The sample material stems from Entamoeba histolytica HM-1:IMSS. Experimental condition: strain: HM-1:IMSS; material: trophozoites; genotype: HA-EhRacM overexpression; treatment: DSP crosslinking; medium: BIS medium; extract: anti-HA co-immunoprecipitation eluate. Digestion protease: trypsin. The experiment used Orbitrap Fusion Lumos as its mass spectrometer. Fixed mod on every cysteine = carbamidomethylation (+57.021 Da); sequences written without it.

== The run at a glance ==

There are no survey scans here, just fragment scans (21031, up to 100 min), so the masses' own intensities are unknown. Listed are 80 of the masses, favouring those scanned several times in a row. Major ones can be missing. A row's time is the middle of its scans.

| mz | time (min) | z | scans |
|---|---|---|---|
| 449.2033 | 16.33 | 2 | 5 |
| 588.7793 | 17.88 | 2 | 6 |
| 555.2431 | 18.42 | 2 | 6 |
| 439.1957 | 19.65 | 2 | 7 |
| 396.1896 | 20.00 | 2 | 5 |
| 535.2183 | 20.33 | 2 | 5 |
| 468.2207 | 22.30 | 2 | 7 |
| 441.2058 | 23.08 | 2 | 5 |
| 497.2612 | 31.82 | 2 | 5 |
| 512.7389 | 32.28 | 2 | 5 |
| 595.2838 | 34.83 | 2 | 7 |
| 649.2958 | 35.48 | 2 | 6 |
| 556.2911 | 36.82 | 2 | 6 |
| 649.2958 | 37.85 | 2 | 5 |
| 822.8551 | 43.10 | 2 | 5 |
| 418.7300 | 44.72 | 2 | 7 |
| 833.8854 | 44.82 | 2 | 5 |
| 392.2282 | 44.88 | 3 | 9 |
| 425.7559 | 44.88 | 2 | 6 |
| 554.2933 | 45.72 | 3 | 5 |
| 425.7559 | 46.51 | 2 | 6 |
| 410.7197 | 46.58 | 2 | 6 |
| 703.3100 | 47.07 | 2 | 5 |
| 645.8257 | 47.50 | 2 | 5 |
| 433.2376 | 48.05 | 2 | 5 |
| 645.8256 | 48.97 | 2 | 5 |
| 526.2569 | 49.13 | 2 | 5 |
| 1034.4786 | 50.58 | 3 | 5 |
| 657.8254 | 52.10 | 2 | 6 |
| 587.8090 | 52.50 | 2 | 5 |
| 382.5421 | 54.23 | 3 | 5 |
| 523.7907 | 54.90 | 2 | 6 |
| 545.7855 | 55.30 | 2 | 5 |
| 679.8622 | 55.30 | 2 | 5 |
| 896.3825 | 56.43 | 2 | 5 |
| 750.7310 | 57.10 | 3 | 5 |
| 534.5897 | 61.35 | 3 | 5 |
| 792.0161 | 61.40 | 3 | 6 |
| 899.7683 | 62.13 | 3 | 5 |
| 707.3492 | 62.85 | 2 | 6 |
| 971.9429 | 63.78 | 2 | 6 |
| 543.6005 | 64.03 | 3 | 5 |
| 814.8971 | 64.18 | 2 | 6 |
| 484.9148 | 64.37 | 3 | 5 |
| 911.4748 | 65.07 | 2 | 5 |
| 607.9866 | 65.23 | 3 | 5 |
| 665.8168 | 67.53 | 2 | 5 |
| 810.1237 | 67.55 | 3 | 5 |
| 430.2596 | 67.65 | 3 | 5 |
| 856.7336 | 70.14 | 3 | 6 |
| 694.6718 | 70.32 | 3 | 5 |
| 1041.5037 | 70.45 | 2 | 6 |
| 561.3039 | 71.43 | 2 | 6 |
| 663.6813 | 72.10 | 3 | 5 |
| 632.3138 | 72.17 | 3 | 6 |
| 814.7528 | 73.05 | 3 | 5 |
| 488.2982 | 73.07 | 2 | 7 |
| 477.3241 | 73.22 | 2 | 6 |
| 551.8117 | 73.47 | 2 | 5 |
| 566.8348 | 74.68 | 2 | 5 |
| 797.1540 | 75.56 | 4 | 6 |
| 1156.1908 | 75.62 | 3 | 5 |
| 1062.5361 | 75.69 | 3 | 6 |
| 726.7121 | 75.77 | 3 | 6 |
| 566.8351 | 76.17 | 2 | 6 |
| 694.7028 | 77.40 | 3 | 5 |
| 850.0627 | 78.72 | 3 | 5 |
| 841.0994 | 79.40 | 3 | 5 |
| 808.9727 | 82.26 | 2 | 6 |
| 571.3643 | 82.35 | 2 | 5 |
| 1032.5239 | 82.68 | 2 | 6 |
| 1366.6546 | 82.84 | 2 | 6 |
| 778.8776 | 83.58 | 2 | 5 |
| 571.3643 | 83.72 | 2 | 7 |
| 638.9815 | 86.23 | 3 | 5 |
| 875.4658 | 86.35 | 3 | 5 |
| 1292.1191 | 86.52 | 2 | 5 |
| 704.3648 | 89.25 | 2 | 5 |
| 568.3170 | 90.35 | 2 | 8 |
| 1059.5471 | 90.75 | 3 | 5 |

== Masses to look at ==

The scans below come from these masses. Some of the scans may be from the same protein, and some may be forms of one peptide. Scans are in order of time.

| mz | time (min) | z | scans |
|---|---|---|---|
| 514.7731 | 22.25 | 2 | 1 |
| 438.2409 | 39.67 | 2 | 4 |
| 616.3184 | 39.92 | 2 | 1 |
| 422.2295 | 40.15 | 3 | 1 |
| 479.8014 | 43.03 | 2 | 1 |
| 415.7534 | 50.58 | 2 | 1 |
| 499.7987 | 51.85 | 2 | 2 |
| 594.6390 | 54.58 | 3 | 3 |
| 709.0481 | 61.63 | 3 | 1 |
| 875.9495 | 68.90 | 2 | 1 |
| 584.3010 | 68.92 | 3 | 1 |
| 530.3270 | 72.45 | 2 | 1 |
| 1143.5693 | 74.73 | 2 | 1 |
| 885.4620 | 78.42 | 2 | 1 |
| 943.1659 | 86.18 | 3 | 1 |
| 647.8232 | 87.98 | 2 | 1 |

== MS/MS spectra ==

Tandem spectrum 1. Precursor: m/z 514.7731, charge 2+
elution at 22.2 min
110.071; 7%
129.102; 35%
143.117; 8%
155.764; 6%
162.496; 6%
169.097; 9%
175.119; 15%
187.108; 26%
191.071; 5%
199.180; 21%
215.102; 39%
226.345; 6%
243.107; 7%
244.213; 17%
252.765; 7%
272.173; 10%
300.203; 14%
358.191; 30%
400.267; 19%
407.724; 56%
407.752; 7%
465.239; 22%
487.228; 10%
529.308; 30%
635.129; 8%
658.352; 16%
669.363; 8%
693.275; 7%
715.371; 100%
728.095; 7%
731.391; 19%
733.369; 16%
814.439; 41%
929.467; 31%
Peptide call: VDVGEEKPR (99%)
Source protein: Lysine--tRNA ligase (EHI_047810, C4M7X2)
Fragment annotation: 175.119 is y1+; 187.108 is a2+; 215.102 is b2+; 272.173 is y2+; 358.191 is y6++; 400.267 is y3+; 407.724 is y7++; 465.239 is y8++; 529.308 is y4+; 658.352 is y5+; 715.371 is y6+; 814.439 is y7+; 929.467 is y8+

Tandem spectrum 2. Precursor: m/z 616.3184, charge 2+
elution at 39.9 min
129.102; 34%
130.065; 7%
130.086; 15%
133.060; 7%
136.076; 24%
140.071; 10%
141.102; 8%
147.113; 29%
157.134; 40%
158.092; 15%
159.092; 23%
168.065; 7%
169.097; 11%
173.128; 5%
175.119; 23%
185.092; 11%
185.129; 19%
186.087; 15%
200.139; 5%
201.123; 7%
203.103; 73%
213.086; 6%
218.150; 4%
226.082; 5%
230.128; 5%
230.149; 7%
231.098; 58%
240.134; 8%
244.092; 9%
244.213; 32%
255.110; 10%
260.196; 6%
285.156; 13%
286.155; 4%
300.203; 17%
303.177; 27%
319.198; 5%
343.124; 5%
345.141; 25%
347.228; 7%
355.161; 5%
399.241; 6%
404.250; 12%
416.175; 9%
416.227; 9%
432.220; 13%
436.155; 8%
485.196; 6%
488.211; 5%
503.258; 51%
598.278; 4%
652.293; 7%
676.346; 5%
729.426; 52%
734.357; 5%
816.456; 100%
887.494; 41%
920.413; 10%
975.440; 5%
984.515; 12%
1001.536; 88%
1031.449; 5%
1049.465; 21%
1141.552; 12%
Peptide call: TENASLLAEQR (99%)
Source protein: UDP-N-acetylglucosamine transporter, putative (EHI_124580, C4LZJ2)
Fragment annotation: 157.134 is internal LA-CO; 158.092 is y1-NH3+; 173.128 is internal SL-CO; 175.119 is y1+; 185.129 is internal LA; 186.087 is internal NA; 201.123 is internal SL; 203.103 is a2+; 213.086 is b2-H2O+; 226.082 is internal EN-H2O; 231.098 is b2+; 244.092 is internal EN; 286.155 is y2-NH3+; 303.177 is y2+; 345.141 is b3+; 416.175 is b4+; 432.220 is y3+; 485.196 is b5-H2O+; 503.258 is y4+; 598.278 is b6-H2O+; 729.426 is y6+; 816.456 is y7+; 887.494 is y8+; 984.515 is y9-NH3+; 1001.536 is y9+

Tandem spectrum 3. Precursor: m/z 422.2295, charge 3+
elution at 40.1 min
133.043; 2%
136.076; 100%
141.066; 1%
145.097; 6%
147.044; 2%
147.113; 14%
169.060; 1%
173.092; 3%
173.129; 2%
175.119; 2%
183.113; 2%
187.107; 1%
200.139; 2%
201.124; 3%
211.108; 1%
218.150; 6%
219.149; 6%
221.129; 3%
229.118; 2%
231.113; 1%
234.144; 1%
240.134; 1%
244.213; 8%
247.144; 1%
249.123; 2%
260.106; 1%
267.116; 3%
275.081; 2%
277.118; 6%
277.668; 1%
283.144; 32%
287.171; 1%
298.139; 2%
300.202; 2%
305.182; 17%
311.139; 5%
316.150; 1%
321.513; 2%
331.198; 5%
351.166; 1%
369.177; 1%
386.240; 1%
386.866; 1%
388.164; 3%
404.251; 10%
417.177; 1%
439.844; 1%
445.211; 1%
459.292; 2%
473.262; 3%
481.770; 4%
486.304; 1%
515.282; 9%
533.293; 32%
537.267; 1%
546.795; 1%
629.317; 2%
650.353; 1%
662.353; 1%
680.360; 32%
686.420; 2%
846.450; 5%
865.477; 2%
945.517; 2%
Peptide call: ATFVCNLKPSK (90%)
Source protein: Lysine--tRNA ligase (EHI_047810, C4M7X2)
Fragment annotation: 133.043 is immonium C(cam); 145.097 is a2+; 147.113 is y1+; 173.092 is b2+; 234.144 is y2+; 331.198 is y3+; 459.292 is y4+; 473.262 is y8++; 546.795 is y9++; 686.420 is y6+; 846.450 is y7+; 945.517 is y8+
Probable co-eluting peptide: YFEVSAK, 2+, precursor 422.22. Ions: 218.150 is y2+; 305.182 is y3+; 311.139 is b2+; 404.251 is y4+; 533.293 is y5+; 680.360 is y6+

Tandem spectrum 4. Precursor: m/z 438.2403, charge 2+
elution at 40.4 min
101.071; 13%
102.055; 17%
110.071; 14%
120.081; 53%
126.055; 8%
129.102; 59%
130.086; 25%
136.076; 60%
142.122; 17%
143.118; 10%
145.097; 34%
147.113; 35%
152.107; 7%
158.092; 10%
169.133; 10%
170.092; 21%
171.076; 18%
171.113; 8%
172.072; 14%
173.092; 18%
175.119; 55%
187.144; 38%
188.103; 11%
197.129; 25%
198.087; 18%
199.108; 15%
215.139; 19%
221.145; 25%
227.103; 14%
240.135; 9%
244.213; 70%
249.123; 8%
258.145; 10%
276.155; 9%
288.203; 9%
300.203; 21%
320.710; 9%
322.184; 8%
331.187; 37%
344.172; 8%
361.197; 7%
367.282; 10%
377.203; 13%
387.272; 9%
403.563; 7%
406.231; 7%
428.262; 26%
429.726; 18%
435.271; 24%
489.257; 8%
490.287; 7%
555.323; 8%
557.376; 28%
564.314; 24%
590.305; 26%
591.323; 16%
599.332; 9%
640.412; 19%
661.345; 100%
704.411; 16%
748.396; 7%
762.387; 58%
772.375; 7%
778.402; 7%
Peptide call: LTATQWR (98%)
Source protein: UDP-N-acetylglucosamine transporter, putative (EHI_124580, C4LZJ2)
Fragment annotation: 101.071 is immonium Q; 158.092 is y1-NH3+; 175.119 is y1+; 187.144 is a2+; 197.129 is b2-H2O+; 215.139 is b2+; 344.172 is y2-NH3+; 361.197 is y2+; 429.726 is parent-NH3++; 489.257 is y3+; 590.305 is y4+; 661.345 is y5+; 762.387 is y6+

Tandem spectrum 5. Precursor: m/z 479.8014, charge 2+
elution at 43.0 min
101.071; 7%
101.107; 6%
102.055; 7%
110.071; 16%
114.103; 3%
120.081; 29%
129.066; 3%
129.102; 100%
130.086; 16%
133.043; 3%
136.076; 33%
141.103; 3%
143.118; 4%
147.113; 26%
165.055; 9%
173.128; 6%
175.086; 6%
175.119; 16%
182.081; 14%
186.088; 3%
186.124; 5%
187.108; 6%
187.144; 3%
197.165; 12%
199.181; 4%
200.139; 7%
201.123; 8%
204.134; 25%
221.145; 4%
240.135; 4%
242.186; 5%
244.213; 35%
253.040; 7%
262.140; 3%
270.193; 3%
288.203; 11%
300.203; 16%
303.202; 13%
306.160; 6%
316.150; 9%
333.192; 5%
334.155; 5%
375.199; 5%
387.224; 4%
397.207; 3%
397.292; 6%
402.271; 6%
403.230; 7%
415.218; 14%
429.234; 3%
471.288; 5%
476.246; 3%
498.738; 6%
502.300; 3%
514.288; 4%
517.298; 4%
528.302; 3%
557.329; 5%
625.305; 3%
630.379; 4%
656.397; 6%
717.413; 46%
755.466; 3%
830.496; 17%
Peptide call: KISIDVVGK (99%)
Source protein: Lysine--tRNA ligase (EHI_047810, C4M7X2)
Fragment annotation: 101.107 is a1+; 129.102 is y1-H2O+; 130.086 is y1-NH3+; 147.113 is y1+; 186.124 is y2-H2O+; 187.108 is y2-NH3+; 204.134 is y2+; 242.186 is b2+; 303.202 is y3+; 316.150 is internal SID; 402.271 is y4+; 415.218 is internal SIDV; 429.234 is internal ISID; 471.288 is parent-NH3++; 517.298 is y5+; 557.329 is b5+; 630.379 is y6+; 656.397 is b6+; 717.413 is y7+; 755.466 is b7+; 830.496 is y8+

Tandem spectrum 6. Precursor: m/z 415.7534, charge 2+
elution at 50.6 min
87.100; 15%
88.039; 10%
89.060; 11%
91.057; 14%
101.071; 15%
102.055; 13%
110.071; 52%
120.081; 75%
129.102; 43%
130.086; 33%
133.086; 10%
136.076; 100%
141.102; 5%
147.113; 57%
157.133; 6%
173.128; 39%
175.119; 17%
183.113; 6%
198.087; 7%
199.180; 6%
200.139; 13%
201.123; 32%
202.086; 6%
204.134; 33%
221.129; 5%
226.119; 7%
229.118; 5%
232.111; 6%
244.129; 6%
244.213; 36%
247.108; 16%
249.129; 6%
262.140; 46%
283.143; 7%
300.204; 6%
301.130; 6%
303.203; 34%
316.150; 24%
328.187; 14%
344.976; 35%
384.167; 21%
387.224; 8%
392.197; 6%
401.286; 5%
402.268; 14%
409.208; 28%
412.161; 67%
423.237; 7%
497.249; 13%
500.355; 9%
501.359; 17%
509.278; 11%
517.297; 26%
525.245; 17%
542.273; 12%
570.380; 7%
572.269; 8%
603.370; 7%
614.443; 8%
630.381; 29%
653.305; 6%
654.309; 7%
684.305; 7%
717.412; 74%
Against scan 5, the neutral mass is about 128.10 Da lighter. Shared peaks include that scan's y1+, y2+, y3+, y4+, y5+, y6+ and y7+.
Peptide call: ISIDVVGK (99%)
Source protein: Lysine--tRNA ligase (EHI_047810, C4M7X2)
Fragment annotation: 88.039 is immonium D; 129.102 is y1-H2O+; 130.086 is y1-NH3+; 147.113 is y1+; 173.128 is a2+; 183.113 is b2-H2O+; 201.123 is b2+; 204.134 is y2+; 303.203 is y3+; 316.150 is internal SID; 328.187 is internal IDV; 402.268 is y4+; 517.297 is y5+; 630.381 is y6+; 717.412 is y7+

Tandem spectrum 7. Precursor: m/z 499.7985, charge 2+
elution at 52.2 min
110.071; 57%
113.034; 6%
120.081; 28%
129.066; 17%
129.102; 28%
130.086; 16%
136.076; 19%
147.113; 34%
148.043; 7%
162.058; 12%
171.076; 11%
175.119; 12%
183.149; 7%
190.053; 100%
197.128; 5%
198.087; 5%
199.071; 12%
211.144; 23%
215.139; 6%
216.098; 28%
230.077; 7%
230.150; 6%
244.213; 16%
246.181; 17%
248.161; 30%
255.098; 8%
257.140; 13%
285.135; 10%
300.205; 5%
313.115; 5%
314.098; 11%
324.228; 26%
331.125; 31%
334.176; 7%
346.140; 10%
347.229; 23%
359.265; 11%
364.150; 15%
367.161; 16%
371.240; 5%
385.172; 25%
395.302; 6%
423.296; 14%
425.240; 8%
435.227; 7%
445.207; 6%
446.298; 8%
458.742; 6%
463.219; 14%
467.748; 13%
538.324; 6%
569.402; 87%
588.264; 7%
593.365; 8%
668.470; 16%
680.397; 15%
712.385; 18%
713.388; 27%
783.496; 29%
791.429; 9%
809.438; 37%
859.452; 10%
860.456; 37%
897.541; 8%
Peptide call: TNDVPLIVK (99%)
Source protein: Lysine--tRNA ligase (EHI_047810, C4M7X2)
Fragment annotation: 129.102 is y1-H2O+; 130.086 is y1-NH3+; 147.113 is y1+; 198.087 is b2-H2O+; 199.071 is b2-NH3+; 216.098 is b2+; 246.181 is y2+; 313.115 is b3-H2O+; 314.098 is b3-NH3+; 324.228 is internal PLI; 331.125 is b3+; 359.265 is y3+; 423.296 is internal VPLI; 425.240 is internal DVPL; 569.402 is y5+; 668.470 is y6+; 783.496 is y7+; 897.541 is y8+

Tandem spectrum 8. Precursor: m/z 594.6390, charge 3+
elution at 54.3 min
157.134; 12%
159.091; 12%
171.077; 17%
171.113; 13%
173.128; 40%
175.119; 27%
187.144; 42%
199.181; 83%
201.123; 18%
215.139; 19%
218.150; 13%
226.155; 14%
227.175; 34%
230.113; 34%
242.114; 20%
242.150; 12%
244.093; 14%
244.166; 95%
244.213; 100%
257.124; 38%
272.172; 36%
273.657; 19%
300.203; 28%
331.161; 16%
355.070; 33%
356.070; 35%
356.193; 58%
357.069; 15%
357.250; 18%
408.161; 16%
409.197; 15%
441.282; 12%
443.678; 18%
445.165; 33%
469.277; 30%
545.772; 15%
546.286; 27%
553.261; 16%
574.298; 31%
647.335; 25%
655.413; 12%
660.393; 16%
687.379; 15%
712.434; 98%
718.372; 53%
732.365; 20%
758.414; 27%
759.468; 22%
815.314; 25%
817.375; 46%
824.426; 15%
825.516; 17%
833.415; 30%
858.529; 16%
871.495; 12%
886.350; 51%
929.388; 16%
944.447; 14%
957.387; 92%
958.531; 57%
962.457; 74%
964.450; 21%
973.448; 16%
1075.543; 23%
Peptide call: FCHPSADAAIGAQVIPK (99%)
Source protein: Lysine--tRNA ligase (EHI_047810, C4M7X2)
Fragment annotation: 226.155 is y2-H2O+; 242.150 is internal AIG; 244.166 is y2+; 257.124 is internal GAQ; 356.193 is internal GAQV; 357.250 is y3+; 408.161 is b7++; 443.678 is b8++; 445.165 is b3+; 655.413 is y6+; 712.434 is y7+; 815.314 is b7+; 825.516 is y8+; 886.350 is b8+; 929.388 is a9+; 957.387 is b9+
Probable co-eluting peptide: TQSLAINLGDR, 2+, precursor 594.32. Ions: 175.119 is y1+; 230.113 is b2+; 687.379 is y6+; 758.414 is y7+; 871.495 is y8+; 958.531 is y9+

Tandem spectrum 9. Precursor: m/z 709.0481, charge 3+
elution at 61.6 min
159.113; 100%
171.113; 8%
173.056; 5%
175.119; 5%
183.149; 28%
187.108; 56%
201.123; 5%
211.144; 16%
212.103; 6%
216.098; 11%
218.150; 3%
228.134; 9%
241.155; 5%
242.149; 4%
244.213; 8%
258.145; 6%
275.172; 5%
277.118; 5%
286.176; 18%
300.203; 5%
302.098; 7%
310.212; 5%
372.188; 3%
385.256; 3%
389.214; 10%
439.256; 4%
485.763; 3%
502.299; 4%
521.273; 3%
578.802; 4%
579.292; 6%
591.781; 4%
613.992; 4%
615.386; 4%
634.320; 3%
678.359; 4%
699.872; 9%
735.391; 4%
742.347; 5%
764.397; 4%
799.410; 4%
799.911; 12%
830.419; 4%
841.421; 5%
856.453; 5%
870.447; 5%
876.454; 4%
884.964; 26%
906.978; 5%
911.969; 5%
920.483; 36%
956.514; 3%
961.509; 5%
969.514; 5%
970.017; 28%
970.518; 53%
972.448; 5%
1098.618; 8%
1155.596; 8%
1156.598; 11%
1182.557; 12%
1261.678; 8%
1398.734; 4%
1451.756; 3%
Peptide call: SVVAGLAEHYKPEELLNQK (99%)
Source protein: Lysine--tRNA ligase (EHI_047810, C4M7X2)
Fragment annotation: 159.113 is a2+; 171.113 is internal VA; 187.108 is b2+; 228.134 is internal LN; 242.149 is internal AGL; 258.145 is y2-NH3+; 275.172 is y2+; 286.176 is b3+; 372.188 is y3-NH3+; 389.214 is y3+; 485.763 is y8++; 502.299 is y4+; 613.992 is y16+++; 615.386 is y5+; 699.872 is y11++; 764.397 is y12++; 799.911 is y13++; 856.453 is y14++; 876.454 is y15-NH3++; 884.964 is y15++; 911.969 is y16-NH3++; 920.483 is y16++; 961.509 is y17-NH3++; 970.017 is y17++; 970.518 is y8+; 1098.618 is y9+; 1261.678 is y10+; 1398.734 is y11+

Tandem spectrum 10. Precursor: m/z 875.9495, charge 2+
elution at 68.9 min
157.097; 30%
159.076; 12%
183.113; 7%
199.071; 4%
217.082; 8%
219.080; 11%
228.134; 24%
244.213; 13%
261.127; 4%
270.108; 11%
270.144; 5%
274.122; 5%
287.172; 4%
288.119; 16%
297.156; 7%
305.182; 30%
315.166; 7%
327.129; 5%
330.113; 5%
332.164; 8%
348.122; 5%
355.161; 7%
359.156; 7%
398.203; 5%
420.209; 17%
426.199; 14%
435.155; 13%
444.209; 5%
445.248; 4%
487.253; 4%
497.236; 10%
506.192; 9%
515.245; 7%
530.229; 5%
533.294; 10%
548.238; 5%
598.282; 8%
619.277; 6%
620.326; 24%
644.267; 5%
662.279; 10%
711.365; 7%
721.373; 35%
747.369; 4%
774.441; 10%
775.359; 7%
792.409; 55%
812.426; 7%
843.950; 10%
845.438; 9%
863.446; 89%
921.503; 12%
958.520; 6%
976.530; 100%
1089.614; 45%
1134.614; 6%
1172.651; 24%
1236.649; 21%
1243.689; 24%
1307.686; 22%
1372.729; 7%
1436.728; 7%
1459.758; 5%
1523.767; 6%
Peptide call: GVASEAM[Oxidation]ILAATSLDGTK (99%)
Source protein: Lysine--tRNA ligase (EHI_047810, C4M7X2)
Fragment annotation: 157.097 is b2+; 159.076 is internal AS; 199.071 is internal SE-H2O; 217.082 is internal SE; 219.080 is internal AM[Oxidation]; 228.134 is b3+; 261.127 is internal M[Oxidation]I; 270.108 is internal ASE-H2O; 287.172 is y3-H2O+; 288.119 is internal ASE; 297.156 is b4-H2O+; 305.182 is y3+; 315.166 is b4+; 330.113 is internal EAM[Oxidation]-H2O; 332.164 is internal AM[Oxidation]I; 348.122 is internal EAM[Oxidation]; 359.156 is internal ASEA; 420.209 is y4+; 426.199 is b5-H2O+; 435.155 is internal SEAM[Oxidation]; 444.209 is b5+; 445.248 is internal AM[Oxidation]IL; 487.253 is a6+; 497.236 is b6-H2O+; 515.245 is b6+; 533.294 is y5+; 598.282 is b7-CH4SO+; 620.326 is y6+; 644.267 is b7-H2O+; 662.279 is b7+; 711.365 is b8-CH4SO+; 721.373 is y7+; 747.369 is a8+; 775.359 is b8+; 792.409 is y8+; 843.950 is parent-CH4SO++; 845.438 is y9-H2O+; 863.446 is y9+; 958.520 is y10-H2O+; 976.530 is y10+; 1089.614 is y11+; 1172.651 is y12-CH4SO+; 1236.649 is y12+; 1243.689 is y13-CH4SO+; 1307.686 is y13+; 1372.729 is y14-CH4SO+; 1436.728 is y14+; 1459.758 is y15-CH4SO+; 1523.767 is y15+

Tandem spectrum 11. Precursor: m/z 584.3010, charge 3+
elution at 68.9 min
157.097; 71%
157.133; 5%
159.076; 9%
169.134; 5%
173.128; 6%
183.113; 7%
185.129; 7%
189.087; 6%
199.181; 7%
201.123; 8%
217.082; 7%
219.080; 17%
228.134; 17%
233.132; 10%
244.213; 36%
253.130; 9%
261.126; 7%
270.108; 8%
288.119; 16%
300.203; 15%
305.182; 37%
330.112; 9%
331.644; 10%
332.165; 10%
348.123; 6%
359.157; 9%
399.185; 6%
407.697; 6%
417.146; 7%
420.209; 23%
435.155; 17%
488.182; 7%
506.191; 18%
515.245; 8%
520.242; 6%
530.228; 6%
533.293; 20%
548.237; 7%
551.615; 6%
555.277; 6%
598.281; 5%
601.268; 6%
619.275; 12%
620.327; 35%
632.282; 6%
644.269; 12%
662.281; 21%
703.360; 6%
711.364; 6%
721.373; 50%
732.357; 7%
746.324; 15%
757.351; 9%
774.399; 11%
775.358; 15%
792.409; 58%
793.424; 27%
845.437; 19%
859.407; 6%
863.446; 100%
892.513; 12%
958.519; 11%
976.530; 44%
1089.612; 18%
The same neutral mass as scan 10, at another charge and at about the same time. Shared peaks include that scan's y4+, y5+, y6+, y7+, y8+, y9+, y10+ and y11+.
Peptide call: GVASEAM[Oxidation]ILAATSLDGTK (99%)
Source protein: Lysine--tRNA ligase (EHI_047810, C4M7X2)
Fragment annotation: 157.097 is b2+; 157.133 is internal LA-CO; 159.076 is internal AS; 173.128 is internal SL-CO; 183.113 is internal SL-H2O; 185.129 is internal LA; 189.087 is internal TS; 201.123 is internal SL; 217.082 is internal SE; 219.080 is internal AM[Oxidation]; 228.134 is b3+; 233.132 is internal M[Oxidation]I-CO; 261.126 is internal M[Oxidation]I; 270.108 is internal ASE-H2O; 288.119 is internal ASE; 305.182 is y3+; 330.112 is internal EAM[Oxidation]-H2O; 332.165 is internal AM[Oxidation]I; 348.123 is internal EAM[Oxidation]; 359.157 is internal ASEA; 420.209 is y4+; 435.155 is internal SEAM[Oxidation]; 515.245 is b6+; 533.293 is y5+; 598.281 is b7-CH4SO+; 620.327 is y6+; 644.269 is b7-H2O+; 662.281 is b7+; 703.360 is y7-H2O+; 711.364 is b8-CH4SO+; 721.373 is y7+; 757.351 is b8-H2O+; 774.399 is y8-H2O+; 775.358 is b8+; 792.409 is y8+; 845.437 is y9-H2O+; 863.446 is y9+; 958.519 is y10-H2O+; 976.530 is y10+; 1089.612 is y11+

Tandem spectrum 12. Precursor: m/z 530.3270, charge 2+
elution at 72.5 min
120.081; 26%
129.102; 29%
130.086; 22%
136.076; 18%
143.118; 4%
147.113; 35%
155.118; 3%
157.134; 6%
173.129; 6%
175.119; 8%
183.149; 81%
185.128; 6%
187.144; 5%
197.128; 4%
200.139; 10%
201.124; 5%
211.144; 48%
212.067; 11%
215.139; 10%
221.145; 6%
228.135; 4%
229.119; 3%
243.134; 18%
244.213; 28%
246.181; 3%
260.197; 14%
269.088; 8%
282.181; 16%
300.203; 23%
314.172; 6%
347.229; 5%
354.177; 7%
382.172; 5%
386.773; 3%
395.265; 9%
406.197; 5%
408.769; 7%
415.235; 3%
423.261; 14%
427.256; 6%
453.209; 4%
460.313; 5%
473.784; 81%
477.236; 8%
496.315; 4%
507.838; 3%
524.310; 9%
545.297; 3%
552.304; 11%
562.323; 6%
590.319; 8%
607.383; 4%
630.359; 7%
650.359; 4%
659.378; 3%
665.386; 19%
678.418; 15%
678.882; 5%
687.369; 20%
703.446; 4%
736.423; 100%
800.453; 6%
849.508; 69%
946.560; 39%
Peptide call: IPLALEYLK (99%)
Source protein: Uncharacterized protein (EHI_057690, C4M701)
Fragment annotation: 129.102 is y1-H2O+; 130.086 is y1-NH3+; 136.076 is immonium Y; 147.113 is y1+; 157.134 is internal LA-CO; 183.149 is a2+; 185.128 is internal LA; 211.144 is b2+; 215.139 is internal LE-CO; 243.134 is internal LE; 260.197 is y2+; 282.181 is internal PLA; 314.172 is internal ALE; 395.265 is b4+; 406.197 is internal LEY; 423.261 is y3+; 427.256 is internal LALE; 473.784 is y8++; 477.236 is internal ALEY; 524.310 is internal PLALE; 552.304 is y4+; 665.386 is y5+; 687.369 is internal PLALEY; 736.423 is y6+; 800.453 is b7+; 849.508 is y7+; 946.560 is y8+

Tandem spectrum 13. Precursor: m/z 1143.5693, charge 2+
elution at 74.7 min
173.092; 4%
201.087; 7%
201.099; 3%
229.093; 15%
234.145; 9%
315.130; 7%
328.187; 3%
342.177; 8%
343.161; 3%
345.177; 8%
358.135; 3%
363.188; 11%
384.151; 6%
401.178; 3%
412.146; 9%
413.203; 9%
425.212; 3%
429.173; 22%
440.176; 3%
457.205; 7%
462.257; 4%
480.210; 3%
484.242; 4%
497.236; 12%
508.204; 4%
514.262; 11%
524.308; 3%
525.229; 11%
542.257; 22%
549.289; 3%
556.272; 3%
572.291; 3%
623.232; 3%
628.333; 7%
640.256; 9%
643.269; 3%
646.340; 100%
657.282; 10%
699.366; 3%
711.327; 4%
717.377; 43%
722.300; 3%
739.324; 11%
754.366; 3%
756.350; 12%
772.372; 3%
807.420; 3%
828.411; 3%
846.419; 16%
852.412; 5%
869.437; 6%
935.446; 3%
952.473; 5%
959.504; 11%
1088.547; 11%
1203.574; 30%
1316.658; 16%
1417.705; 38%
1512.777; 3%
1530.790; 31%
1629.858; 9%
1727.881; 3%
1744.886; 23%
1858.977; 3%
Peptide call: AENNIDVLTIDELEAPSVESK (99%)
Source protein: UDP-N-acetylglucosamine transporter, putative (EHI_124580, C4LZJ2)
Fragment annotation: 173.092 is a2+; 201.087 is b2+; 201.099 is internal NN-CO; 229.093 is internal NN; 234.145 is y2+; 315.130 is b3+; 328.187 is internal IDV; 342.177 is internal NNI; 343.161 is internal NID; 345.177 is y3-H2O+; 358.135 is internal ENN; 363.188 is y3+; 401.178 is a4+; 412.146 is b4-NH3+; 413.203 is internal PSVE; 429.173 is b4+; 457.205 is internal NNID; 462.257 is y4+; 514.262 is a5+; 525.229 is b5-NH3+; 542.257 is b5+; 549.289 is y5+; 628.333 is y6-H2O+; 640.256 is b6-NH3+; 646.340 is y6+; 657.282 is b6+; 699.366 is y7-H2O+; 717.377 is y7+; 739.324 is b7-NH3+; 756.350 is b7+; 828.411 is y8-H2O+; 846.419 is y8+; 852.412 is b8-NH3+; 869.437 is b8+; 952.473 is b9-H2O+; 959.504 is y9+; 1088.547 is y10+; 1203.574 is y11+; 1316.658 is y12+; 1417.705 is y13+; 1512.777 is y14-H2O+; 1530.790 is y14+; 1629.858 is y15+; 1744.886 is y16+

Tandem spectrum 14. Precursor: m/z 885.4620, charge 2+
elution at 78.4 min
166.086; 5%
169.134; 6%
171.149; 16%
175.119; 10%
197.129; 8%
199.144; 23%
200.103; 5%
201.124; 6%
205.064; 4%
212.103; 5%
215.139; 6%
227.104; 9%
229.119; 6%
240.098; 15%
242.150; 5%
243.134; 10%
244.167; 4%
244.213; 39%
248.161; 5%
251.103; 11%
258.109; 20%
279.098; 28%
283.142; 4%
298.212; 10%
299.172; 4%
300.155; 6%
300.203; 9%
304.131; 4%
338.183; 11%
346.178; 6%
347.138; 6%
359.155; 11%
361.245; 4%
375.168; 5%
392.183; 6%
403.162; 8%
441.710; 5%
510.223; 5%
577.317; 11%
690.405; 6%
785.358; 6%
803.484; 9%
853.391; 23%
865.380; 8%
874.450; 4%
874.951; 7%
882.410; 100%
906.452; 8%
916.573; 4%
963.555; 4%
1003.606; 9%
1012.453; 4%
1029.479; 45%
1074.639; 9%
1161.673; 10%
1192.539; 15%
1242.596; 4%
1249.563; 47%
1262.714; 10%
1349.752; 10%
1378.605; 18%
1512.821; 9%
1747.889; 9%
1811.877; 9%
Peptide call: EQYSTSASILLSEITK (99%)
Source protein: UDP-N-acetylglucosamine transporter, putative (EHI_124580, C4LZJ2)
Fragment annotation: 240.098 is b2-H2O+; 248.161 is y2+; 258.109 is b2+; 361.245 is y3+; 403.162 is b3-H2O+; 577.317 is y5+; 690.405 is y6+; 803.484 is y7+; 916.573 is y8+; 1003.606 is y9+; 1074.639 is y10+; 1161.673 is y11+; 1262.714 is y12+; 1349.752 is y13+; 1512.821 is y14+
Probable co-eluting peptide: YDLEGYFPGFNEYR, 2+, precursor 885.39. Ions: 175.119 is y1+; 279.098 is b2+; 338.183 is y2+; 392.183 is b3+; 785.358 is y6+; 882.410 is y7+; 1029.479 is y8+; 1192.539 is y9+; 1249.563 is y10+; 1378.605 is y11+

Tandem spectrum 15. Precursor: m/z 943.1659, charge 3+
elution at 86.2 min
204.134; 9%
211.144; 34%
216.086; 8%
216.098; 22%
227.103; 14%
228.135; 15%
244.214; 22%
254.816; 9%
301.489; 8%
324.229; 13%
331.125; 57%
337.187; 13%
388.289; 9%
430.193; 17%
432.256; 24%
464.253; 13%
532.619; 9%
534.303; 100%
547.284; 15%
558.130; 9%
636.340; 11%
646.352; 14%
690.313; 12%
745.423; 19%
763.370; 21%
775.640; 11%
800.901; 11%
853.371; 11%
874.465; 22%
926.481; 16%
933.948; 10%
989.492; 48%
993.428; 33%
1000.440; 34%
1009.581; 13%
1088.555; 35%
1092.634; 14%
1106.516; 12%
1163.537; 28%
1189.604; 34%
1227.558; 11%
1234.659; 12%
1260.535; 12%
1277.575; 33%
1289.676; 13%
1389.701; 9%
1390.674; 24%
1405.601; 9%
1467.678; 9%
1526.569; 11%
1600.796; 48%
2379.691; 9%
Peptide call: TNDVPLIVKDTELTVTVDEVVDGTVR (90%)
Source protein: Lysine--tRNA ligase (EHI_047810, C4M7X2)
Fragment annotation: 216.098 is b2+; 324.229 is internal PLI; 331.125 is b3+; 430.193 is b4+; 432.256 is y4+; 547.284 is y5+; 646.352 is y6+; 745.423 is y7+; 874.465 is y8+; 989.492 is y9+; 1088.555 is y10+; 1189.604 is y11+

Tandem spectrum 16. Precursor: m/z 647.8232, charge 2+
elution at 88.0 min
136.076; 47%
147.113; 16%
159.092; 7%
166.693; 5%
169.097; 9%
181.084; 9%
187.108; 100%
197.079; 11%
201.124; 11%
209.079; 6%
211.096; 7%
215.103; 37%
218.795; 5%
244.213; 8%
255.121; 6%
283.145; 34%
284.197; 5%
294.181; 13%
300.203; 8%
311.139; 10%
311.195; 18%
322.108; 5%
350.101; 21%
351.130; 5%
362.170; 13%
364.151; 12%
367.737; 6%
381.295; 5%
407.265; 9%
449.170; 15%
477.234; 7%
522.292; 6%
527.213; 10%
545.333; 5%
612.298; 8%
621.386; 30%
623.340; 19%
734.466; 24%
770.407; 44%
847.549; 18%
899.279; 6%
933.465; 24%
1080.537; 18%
Peptide call: DVFYFTDIFK (99%)
Source protein: Uncharacterized protein (EHI_057690, C4M701)
Fragment annotation: 136.076 is immonium Y; 147.113 is y1+; 187.108 is a2+; 215.103 is b2+; 283.145 is internal FY-CO; 294.181 is y2+; 311.139 is internal FY; 362.170 is b3+; 364.151 is internal FTD; 407.265 is y3+; 477.234 is internal FTDI; 522.292 is y4+; 527.213 is internal YFTD; 623.340 is y5+; 770.407 is y6+; 933.465 is y7+; 1080.537 is y8+

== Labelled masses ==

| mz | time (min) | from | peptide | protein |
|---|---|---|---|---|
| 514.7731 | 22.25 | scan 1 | VDVGEEKPR | Lysine--tRNA ligase (C4M7X2) |
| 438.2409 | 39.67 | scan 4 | LTATQWR | UDP-N-acetylglucosamine transporter, putative (C4LZJ2) |
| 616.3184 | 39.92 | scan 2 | TENASLLAEQR | UDP-N-acetylglucosamine transporter, putative (C4LZJ2) |
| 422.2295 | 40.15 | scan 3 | ATFVCNLKPSK | Lysine--tRNA ligase (C4M7X2) |
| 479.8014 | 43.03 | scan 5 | KISIDVVGK | Lysine--tRNA ligase (C4M7X2) |
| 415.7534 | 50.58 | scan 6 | ISIDVVGK | Lysine--tRNA ligase (C4M7X2) |
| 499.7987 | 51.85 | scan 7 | TNDVPLIVK | Lysine--tRNA ligase (C4M7X2) |
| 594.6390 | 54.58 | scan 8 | FCHPSADAAIGAQVIPK | Lysine--tRNA ligase (C4M7X2) |
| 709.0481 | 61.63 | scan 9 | SVVAGLAEHYKPEELLNQK | Lysine--tRNA ligase (C4M7X2) |
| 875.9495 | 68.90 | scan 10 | GVASEAM[Oxidation]ILAATSLDGTK | Lysine--tRNA ligase (C4M7X2) |
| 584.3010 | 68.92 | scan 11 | GVASEAM[Oxidation]ILAATSLDGTK | Lysine--tRNA ligase (C4M7X2) |
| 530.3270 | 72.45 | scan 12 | IPLALEYLK | Uncharacterized protein (C4M701) |
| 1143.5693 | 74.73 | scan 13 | AENNIDVLTIDELEAPSVESK | UDP-N-acetylglucosamine transporter, putative (C4LZJ2) |
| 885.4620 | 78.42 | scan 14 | EQYSTSASILLSEITK | UDP-N-acetylglucosamine transporter, putative (C4LZJ2) |
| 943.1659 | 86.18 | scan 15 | TNDVPLIVKDTELTVTVDEVVDGTVR | Lysine--tRNA ligase (C4M7X2) |
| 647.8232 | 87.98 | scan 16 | DVFYFTDIFK | Uncharacterized protein (C4M701) |

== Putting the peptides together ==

- Scans 1, 3, 5, 6, 7, 8, 9, 10, 11 and 15: 9 peptides of Lysine--tRNA ligase (EHI_047810, C4M7X2). These scans cover residues 637-675, 678-695, 698-714, 724-732 and 744-769 of its 769 residues.
- Scans 2, 4, 13 and 14: 4 peptides of UDP-N-acetylglucosamine transporter, putative (EHI_124580, C4LZJ2). These scans cover residues 34-49, 129-135 and 350-381 of its 389 residues.
- Scans 12 and 16: 2 peptides of Uncharacterized protein (EHI_057690, C4M701). These scans cover residues 106-114 and 130-139 of its 298 residues.